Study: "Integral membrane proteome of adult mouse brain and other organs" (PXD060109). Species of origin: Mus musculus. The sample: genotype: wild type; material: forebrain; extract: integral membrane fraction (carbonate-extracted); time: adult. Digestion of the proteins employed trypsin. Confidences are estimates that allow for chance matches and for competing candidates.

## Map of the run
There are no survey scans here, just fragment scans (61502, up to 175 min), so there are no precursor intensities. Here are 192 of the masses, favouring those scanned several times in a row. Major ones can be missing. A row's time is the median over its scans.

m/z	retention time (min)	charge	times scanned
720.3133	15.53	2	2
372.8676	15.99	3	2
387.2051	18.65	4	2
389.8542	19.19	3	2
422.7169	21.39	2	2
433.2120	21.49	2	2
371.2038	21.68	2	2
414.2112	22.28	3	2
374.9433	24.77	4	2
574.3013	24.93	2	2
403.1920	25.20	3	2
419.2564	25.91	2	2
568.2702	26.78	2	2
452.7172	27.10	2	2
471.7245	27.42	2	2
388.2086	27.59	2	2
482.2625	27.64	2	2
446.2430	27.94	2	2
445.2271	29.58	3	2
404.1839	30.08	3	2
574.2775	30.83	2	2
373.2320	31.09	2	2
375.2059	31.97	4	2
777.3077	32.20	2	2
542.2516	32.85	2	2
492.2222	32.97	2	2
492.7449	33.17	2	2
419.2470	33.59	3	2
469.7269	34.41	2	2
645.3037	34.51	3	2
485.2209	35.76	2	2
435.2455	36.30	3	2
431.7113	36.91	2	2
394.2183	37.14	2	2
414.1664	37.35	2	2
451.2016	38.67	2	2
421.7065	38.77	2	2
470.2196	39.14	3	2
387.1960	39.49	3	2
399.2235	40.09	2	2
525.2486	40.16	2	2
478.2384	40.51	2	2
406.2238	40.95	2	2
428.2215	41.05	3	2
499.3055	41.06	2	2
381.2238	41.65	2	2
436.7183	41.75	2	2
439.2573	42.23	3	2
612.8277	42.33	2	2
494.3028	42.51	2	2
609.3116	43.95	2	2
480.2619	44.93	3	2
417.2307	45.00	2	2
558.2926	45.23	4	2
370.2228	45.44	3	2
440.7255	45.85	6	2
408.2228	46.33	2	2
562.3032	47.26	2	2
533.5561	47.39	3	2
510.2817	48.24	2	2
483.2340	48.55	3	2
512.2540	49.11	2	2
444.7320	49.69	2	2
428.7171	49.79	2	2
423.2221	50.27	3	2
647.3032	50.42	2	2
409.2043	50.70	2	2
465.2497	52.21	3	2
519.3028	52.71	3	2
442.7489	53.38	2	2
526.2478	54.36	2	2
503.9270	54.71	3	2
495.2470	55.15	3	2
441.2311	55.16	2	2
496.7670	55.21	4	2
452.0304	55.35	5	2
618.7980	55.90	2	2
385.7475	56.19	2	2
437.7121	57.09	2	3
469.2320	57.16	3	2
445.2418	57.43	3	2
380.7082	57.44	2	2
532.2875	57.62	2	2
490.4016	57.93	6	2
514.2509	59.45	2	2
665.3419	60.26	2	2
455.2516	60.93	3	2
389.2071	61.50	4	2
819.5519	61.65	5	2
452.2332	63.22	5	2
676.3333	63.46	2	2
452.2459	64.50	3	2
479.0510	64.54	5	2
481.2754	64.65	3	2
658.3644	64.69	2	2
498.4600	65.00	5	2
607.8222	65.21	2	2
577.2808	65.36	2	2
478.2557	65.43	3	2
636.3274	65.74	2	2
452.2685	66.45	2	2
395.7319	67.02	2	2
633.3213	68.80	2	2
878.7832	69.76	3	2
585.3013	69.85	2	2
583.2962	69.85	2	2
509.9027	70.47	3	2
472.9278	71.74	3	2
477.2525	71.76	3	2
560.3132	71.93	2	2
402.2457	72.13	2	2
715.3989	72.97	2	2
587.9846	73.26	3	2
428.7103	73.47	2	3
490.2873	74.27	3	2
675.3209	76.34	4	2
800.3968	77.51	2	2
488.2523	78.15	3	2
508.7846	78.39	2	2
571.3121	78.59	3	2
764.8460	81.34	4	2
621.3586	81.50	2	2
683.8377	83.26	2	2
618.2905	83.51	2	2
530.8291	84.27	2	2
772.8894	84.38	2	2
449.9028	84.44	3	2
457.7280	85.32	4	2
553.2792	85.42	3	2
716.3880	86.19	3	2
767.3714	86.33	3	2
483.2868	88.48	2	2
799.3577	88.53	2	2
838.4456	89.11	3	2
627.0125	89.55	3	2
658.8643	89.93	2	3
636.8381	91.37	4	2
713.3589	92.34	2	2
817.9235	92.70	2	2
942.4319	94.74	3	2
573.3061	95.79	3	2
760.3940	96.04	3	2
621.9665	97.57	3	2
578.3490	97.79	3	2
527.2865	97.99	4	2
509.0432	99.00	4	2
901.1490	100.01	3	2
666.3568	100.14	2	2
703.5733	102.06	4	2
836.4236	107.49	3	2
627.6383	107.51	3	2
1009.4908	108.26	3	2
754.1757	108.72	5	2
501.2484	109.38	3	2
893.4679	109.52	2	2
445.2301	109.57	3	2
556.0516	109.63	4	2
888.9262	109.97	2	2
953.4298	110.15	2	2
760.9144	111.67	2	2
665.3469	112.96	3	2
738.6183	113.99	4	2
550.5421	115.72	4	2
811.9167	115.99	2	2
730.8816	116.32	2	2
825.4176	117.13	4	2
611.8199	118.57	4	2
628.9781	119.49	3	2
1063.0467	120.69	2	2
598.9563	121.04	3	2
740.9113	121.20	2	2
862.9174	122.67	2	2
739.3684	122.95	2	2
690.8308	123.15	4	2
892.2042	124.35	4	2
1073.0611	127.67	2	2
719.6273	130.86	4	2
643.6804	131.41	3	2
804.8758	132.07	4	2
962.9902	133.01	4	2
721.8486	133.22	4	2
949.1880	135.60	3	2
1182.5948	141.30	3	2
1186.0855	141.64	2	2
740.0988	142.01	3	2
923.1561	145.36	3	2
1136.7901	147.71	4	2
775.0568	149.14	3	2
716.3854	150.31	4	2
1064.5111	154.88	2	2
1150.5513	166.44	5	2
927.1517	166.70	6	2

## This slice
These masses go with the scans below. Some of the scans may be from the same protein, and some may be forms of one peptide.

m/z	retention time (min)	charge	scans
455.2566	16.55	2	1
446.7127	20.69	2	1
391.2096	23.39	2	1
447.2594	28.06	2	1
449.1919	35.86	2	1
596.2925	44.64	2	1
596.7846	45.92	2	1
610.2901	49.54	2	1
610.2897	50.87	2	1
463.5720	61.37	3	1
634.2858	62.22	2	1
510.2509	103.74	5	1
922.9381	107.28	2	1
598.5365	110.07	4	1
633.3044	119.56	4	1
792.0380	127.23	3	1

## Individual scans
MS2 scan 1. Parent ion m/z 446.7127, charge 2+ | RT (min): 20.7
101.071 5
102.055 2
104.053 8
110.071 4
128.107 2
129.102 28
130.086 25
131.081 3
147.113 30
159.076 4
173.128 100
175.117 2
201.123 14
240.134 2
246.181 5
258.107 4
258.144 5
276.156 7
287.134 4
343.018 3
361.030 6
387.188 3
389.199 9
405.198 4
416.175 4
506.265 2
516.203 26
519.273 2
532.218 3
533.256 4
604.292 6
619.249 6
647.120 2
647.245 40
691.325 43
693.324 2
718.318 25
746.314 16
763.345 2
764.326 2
Sequence: DRDEMVK (prob. 0.99)
Peak identities:
imm E 102.06
imm M 104.05
y_1-H2O 129.10
y_1-NH3 130.09
y_1 147.11
y_2 246.18
y_6^2 389.20
y_4 506.27
b_4 516.20
int. RDEM 532.22
a_5 619.25
b_5 647.25
a_6 718.32
b_6 746.31
Further peaks fit a co-eluting peptide: SLSAQEEK (2+, m/z 446.22): b_2 201.12, y_2 276.16, y_3 405.20, y_4 533.26, y_5 604.29, y_6 691.33

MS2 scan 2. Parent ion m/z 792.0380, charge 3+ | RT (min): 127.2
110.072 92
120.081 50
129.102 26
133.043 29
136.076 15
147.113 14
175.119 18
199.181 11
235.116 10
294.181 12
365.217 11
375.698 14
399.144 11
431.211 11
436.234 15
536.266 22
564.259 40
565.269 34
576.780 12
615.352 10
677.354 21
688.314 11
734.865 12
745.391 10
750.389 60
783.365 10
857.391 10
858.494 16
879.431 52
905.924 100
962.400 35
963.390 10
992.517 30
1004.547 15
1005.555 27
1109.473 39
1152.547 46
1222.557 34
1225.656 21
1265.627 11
Sequence: C[+39.9949]GIIHPGEDFLC[+57.0215]LEGKEFNR (prob. 0.70)
Peak identities:
imm H 110.07
imm F 120.08
imm C(cam) 133.04
y_1 175.12
y_6^2 375.70
y_7-H2O^2 431.21
y_3 436.23
a_5 536.27
b_5 564.26
y_4 565.27
y_9^2 576.78
y_6 750.39
y_14^2 857.39
y_7 879.43
y_15^2 905.92
b_9 962.40
y_8 992.52
b_10 1109.47
y_9 1152.55
b_11 1222.56
y_10 1265.63

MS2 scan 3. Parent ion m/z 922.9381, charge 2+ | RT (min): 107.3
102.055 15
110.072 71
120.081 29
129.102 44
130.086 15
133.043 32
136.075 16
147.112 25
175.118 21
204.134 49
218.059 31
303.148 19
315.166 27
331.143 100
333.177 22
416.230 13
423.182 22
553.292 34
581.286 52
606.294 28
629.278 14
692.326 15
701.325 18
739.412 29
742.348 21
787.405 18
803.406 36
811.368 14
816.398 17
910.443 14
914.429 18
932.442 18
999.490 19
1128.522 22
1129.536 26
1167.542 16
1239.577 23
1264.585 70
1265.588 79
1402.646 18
Sequence: C[+57.0215]GIIHPGEDFLC[+57.0215]LEGK (prob. 0.50); C[+57.0215]GILHPGEDFLC[+57.0215]LEGK (prob. 0.50)
Peak identities for the first candidate:
imm E 102.06
imm H 110.07
imm F 120.08
y_1-H2O 129.10
y_1-NH3 130.09
a_1 133.04
y_1 147.11
y_2 204.13
b_2 218.06
a_3 303.15
y_3-H2O 315.17
b_3 331.14
y_3 333.18
a_5 553.29
b_5 581.29
y_5 606.29
y_12-H2O^2 692.33
y_12^2 701.33
parent-NH3^2 914.43
y_10 1167.54
b_11 1239.58
y_11 1264.59
y_11 isotope 1265.59

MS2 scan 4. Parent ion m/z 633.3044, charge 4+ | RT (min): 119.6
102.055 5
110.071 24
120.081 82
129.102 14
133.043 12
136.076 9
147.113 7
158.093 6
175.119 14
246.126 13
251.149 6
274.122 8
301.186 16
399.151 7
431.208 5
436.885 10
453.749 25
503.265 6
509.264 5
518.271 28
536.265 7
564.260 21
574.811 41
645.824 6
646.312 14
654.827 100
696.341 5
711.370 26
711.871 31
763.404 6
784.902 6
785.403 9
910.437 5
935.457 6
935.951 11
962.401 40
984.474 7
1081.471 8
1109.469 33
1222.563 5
Sequence: C[+39.9949]GIIHPGEDFLC[+57.0215]LEGKEFNRR (prob. 0.25)
Peak identities:
imm E 102.06
imm H 110.07
imm F 120.08
imm C(cam) 133.04
y_1-NH3 158.09
y_1 175.12
int. LC[+57.0215]-CO 246.13
int. IH 251.15
int. LC[+57.0215] 274.12
int. PGED 399.15
y_10^3 436.89
y_7^2 453.75
y_8-H2O^2 509.26
y_8^2 518.27
a_5 536.27
b_5 564.26
y_9^2 574.81
y_10-H2O^2 645.82
y_10-NH3^2 646.31
y_10^2 654.83
y_11^2 711.37
y_11^2 isotope 711.87
y_12^2 784.90
y_12^2 isotope 785.40
y_15^2 935.46
y_15^2 isotope 935.95
b_9 962.40
a_10 1081.47
b_10 1109.47
b_11 1222.56

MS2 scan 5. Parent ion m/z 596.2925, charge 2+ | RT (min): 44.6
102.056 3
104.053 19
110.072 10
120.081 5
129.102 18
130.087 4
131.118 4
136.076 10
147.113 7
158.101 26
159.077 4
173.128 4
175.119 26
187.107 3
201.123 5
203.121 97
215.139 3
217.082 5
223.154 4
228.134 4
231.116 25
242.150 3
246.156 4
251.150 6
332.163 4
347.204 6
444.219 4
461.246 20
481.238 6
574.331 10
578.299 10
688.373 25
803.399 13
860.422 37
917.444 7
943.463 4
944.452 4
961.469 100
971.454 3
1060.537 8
Sequence: MVTGDNINTAR (prob. 0.99)
Peak identities:
imm M 104.05
int. TG 159.08
int. VT-CO 173.13
y_1 175.12
int. VT 201.12
a_2 203.12
int. NI 228.13
b_2 231.12
y_2 246.16
b_3 332.16
y_3 347.20
y_4-NH3 444.22
y_4 461.25
y_9^2 481.24
y_5 574.33
y_6 688.37
y_7 803.40
y_8 860.42
y_9-H2O 943.46
y_9-NH3 944.45
y_9 961.47
y_10 1060.54

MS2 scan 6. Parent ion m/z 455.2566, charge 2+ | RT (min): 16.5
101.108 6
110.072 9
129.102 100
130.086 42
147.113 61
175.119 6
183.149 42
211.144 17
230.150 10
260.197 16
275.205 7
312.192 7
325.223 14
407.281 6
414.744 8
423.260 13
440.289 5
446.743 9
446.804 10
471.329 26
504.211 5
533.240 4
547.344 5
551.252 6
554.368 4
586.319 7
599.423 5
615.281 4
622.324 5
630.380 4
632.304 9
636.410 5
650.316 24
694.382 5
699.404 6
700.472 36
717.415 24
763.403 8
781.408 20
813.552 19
Sequence: KSM[+15.9949]STVIK (prob. 0.50); KSM[+15.9949]STVLK (prob. 0.50)
Peak identities for the first candidate:
a_1 101.11
y_1-H2O 129.10
y_1-NH3 130.09
y_1 147.11
y_2 260.20
parent-CH4SO^2 423.26
parent-NH3^2 446.74
b_5-H2O 533.24
y_5 547.34
b_5 551.25
b_6-CH4SO 586.32
a_6 622.32
y_6-CH4SO 630.38
b_6-H2O 632.30
b_6 650.32
y_6 694.38
b_7-CH4SO 699.40
y_7-CH4SO 717.42
b_7 763.40
y_7 781.41

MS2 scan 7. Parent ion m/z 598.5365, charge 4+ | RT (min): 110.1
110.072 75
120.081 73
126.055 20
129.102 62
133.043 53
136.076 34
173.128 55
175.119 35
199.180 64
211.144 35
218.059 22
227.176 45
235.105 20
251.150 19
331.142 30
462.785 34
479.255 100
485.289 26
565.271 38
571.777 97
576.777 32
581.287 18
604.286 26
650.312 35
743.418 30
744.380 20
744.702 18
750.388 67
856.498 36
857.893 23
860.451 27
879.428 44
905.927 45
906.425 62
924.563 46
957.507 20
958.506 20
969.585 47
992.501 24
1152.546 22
Sequence: C[+57.0215]GIIHPGEDFLC[+57.0215]LEGKEFNR (prob. 0.98)
Peak identities:
imm H 110.07
imm F 120.08
a_1 133.04
y_1 175.12
b_2 218.06
b_3 331.14
y_4 565.27
y_9^2 576.78
b_5 581.29
y_15^3 604.29
y_6 750.39
y_7 879.43
y_15^2 905.93
y_15^2 isotope 906.43
y_9 1152.55

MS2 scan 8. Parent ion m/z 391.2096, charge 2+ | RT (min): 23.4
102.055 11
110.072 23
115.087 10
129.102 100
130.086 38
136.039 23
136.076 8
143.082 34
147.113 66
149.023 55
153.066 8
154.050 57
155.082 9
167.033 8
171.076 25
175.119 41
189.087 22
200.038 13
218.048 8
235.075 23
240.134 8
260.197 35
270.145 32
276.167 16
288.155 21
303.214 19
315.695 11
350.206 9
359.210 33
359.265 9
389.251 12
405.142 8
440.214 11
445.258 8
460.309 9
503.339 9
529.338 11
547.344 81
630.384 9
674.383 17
Sequence: SM[+15.9949]STVIK (prob. 0.50); SM[+15.9949]STVLK (prob. 0.50)
Peak identities for the first candidate:
y_1-H2O 129.10
y_1-NH3 130.09
y_1 147.11
b_2-CH4SO 171.08
b_2 235.08
y_2 260.20
int. STV-H2O 270.15
int. STV 288.16
parent-CH4SO^2 359.21
y_3 359.27
b_4-H2O 405.14
y_4 460.31
y_5-H2O 529.34
y_5 547.34
y_6-CH4SO 630.38

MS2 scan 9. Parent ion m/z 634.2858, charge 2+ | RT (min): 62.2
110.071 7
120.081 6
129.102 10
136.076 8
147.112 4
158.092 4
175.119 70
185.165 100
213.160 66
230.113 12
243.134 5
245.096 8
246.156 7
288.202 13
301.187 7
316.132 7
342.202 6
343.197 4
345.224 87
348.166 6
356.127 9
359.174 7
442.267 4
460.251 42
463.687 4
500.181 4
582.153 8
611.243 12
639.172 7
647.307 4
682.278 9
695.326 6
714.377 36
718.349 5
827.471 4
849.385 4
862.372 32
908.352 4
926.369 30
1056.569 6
Sequence: VIEPM[+15.9949]AC[+47.9847]DGLR (prob. 0.65); VIEP[+15.9949]MAC[+47.9847]DGLR (prob. 0.20)
Peak identities for the first candidate:
y_1-NH3 158.09
y_1 175.12
a_2 185.17
b_2 213.16
int. IE 243.13
int. PM[+15.9949] 245.10
y_2 288.20
int. PM[+15.9949]A 316.13
b_3 342.20
y_3 345.22
y_4 460.25
y_8^2 463.69
int. PM[+15.9949]AC[+47.9847]D 582.15
y_5 611.24
int. PM[+15.9949]AC[+47.9847]DG 639.17
y_6 682.28
y_8-CH4SO 862.37
y_8-H2O 908.35
y_8 926.37

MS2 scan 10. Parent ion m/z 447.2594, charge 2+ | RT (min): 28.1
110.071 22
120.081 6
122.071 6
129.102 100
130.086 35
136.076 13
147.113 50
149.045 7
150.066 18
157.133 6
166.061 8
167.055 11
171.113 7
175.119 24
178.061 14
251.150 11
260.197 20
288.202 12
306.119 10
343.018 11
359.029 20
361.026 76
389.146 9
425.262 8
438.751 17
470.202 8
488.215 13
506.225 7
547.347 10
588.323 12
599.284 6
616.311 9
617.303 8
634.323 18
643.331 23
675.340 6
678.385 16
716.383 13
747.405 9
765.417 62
Sequence: KSMSTVIK (prob. 0.50); KSMSTVLK (prob. 0.50)
Peak identities for the first candidate:
y_1-H2O 129.10
y_1-NH3 130.09
y_1 147.11
y_2 260.20
parent-NH3^2 438.75
y_5 547.35
b_6-H2O 616.31
b_6 634.32
y_6 678.39
b_7 747.41
y_7 765.42

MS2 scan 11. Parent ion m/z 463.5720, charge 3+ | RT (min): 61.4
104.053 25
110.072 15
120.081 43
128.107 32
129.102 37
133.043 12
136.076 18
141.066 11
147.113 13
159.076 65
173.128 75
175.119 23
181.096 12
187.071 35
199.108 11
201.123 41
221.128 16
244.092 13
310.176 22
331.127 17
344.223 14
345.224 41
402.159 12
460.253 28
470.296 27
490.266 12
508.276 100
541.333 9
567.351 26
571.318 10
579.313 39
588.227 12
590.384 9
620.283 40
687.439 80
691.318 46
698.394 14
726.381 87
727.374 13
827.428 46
Sequence: KVIEPMAC[+57.0215]DGLR (prob. 0.99)
Peak identities:
imm M 104.05
imm C(cam) 133.04
y_1 175.12
y_3 345.22
y_4 460.25
b_4 470.30
b_5 567.35
y_5 620.28
y_6 691.32
b_6 698.39
Further peaks fit a co-eluting peptide: VTFAPTYK (2+, m/z 463.75): y_1 147.11, b_2 201.12, y_2 310.18, y_4 508.28, y_5 579.31, y_6 726.38, y_7 827.43

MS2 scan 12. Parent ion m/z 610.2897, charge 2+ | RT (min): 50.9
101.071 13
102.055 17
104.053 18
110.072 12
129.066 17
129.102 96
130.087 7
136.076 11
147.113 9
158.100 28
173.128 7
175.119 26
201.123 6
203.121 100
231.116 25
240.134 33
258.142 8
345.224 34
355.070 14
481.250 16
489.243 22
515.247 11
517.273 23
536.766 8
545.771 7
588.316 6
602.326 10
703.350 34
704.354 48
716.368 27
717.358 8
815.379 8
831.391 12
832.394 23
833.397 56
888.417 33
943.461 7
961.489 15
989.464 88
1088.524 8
Against scan 5, the neutral mass is about 27.99 Da heavier. Recurring here: that scan's b_2 and y_1. Shifted by that mass: that scan's y_4 to 489.24, y_5 to 602.33, y_6 to 716.37, y_7 to 831.39, y_8 to 888.42.
Sequence: MVTGDNINT[+27.9949]AR (prob. 0.85)
Peak identities:
imm M 104.05
y_1 175.12
a_2 203.12
b_2 231.12
int. VTG-H2O 240.13
int. VTG 258.14
y_4 489.24
y_5 602.33
y_6 716.37
y_7 831.39
y_8 888.42
y_9 989.46
y_10 1088.52

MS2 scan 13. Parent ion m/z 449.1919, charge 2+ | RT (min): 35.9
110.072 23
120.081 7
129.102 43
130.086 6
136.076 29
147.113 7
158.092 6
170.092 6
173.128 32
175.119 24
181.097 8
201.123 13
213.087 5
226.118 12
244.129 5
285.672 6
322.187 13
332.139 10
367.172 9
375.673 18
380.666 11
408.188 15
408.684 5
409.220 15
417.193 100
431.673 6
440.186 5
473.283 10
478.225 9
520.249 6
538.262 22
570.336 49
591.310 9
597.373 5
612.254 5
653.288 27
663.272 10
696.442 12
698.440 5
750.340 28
Sequence: M[+15.9949]PDESFR (prob. 0.99)
Peak identities:
imm F 120.08
y_1-NH3 158.09
y_1 175.12
b_2-CH4SO 181.10
y_2 322.19
y_6^2 375.67
y_3 409.22
parent-CH4SO^2 417.19
parent-H2O^2 440.19
y_4-H2O 520.25
y_4 538.26
y_5 653.29
y_6 750.34

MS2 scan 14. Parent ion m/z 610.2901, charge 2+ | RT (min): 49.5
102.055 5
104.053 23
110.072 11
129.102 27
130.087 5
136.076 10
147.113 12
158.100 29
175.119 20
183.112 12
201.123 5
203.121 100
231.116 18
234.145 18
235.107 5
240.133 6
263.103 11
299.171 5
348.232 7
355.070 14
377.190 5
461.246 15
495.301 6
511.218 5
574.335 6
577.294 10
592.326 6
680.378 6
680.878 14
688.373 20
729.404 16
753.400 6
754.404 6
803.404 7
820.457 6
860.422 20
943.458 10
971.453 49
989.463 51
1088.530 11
The same precursor as scan 12. A modification may sit on another residue here, which would move the fragments between the two sites. The peaks in common include that scan's b_2, y_1, y_9 and y_10.
Sequence: MVT[+27.9949]GDNINTAR (prob. 0.90)
Peak identities:
imm M 104.05
y_1 175.12
a_2 203.12
b_2 231.12
y_4 461.25
y_5 574.34
y_6 688.37
y_7 803.40
y_8 860.42
y_9-H2O 971.45
y_9 989.46
y_10 1088.53

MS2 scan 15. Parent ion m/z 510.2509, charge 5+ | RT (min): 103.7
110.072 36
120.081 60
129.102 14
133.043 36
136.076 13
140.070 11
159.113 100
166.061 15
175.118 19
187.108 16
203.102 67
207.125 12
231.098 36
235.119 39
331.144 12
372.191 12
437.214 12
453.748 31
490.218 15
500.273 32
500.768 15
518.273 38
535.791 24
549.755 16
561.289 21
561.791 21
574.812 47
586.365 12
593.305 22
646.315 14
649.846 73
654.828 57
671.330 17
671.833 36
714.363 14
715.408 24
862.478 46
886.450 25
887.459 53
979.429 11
Against scan 7, the neutral mass is about 156.10 Da heavier. Shared peaks include scan 7's b_3 and y_1. Shifted by that mass, divided by the ion's charge: scan 7's y_9^2 to 654.83 (y_10^2 here).
Sequence: C[+57.0215]GIIHPGEDFLC[+57.0215]LEGKEFNRR (prob. 0.90)
Peak identities:
imm H 110.07
imm F 120.08
a_1 133.04
y_1 175.12
b_3 331.14
y_7^2 453.75
b_9^2 490.22
y_8^2 518.27
y_9^2 574.81
y_10-NH3^2 646.32
y_10^2 654.83
b_9 979.43

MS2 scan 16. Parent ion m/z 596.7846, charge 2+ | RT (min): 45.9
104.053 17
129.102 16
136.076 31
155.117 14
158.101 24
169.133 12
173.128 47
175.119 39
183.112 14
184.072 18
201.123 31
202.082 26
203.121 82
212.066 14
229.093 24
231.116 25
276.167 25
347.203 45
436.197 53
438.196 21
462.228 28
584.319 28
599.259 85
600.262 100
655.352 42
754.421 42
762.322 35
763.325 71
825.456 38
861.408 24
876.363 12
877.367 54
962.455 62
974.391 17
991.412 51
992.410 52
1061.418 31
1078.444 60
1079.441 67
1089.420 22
Against scan 5, the neutral mass is about 0.98 Da heavier. Recurring here: that scan's b_2, y_1 and y_3. Moved by the same mass: scan 5's y_4 to 462.23, y_8 to 861.41, y_9 to 962.46.
Sequence: MVTGDNIN[+0.9840]TAR (prob. 0.98)
Peak identities:
imm M 104.05
y_1 175.12
a_2 203.12
b_2 231.12
y_3 347.20
y_4 462.23
y_8 861.41
y_9 962.46

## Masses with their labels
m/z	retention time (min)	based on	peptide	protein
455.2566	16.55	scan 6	KSM[+15.9949]STVIK (I or L uncertain)	Atp2b2 (or a close relative)
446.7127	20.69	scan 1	DRDEMVK	Atp2b2
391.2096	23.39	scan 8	SM[+15.9949]STVIK (I or L uncertain)	Atp2b2 (or a close relative)
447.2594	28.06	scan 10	KSMSTVIK (I or L uncertain)	Atp2b2 (or a close relative)
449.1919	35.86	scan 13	M[+15.9949]PDESFR	Atp2b2
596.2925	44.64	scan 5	MVTGDNINTAR	Atp2b2 (or a close relative)
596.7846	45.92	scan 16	MVTGDNIN[+0.9840]TAR	Atp2b2 (or a close relative)
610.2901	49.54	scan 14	MVT[+27.9949]GDNINTAR	Atp2b2 (or a close relative)
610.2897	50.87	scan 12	MVTGDNINT[+27.9949]AR	Atp2b2 (or a close relative)
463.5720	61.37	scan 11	KVIEPMAC[+57.0215]DGLR	Atp2b2
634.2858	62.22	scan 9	VIEPM[+15.9949]AC[+47.9847]DGLR (site uncertain)	Atp2b2
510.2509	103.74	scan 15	C[+57.0215]GIIHPGEDFLC[+57.0215]LEGKEFNRR	Atp2b2
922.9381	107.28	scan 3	C[+57.0215]GIIHPGEDFLC[+57.0215]LEGK (I or L uncertain)	Atp2b2 (or a close relative)
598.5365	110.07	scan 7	C[+57.0215]GIIHPGEDFLC[+57.0215]LEGKEFNR	Atp2b2
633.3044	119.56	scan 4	C[+39.9949]GIIHPGEDFLC[+57.0215]LEGKEFNRR (only a guess)	Atp2b2, if the peptide is right
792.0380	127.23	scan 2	C[+39.9949]GIIHPGEDFLC[+57.0215]LEGKEFNR (uncertain)	Atp2b2, if the peptide is right

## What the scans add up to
- Scans 1, 3, 5, 6, 7, 8, 9, 10, 11, 12, 13, 14, 15 and 16: 10 peptides of Plasma membrane calcium-transporting ATPase 2 (Atp2b2, Q9R0K7). These scans cover residues 562-576, 607-625, 684-694 and 700-720 of its 1198 residues. 4 of the peptides could also come from a close relative. Scans 2 and 4 may belong here too.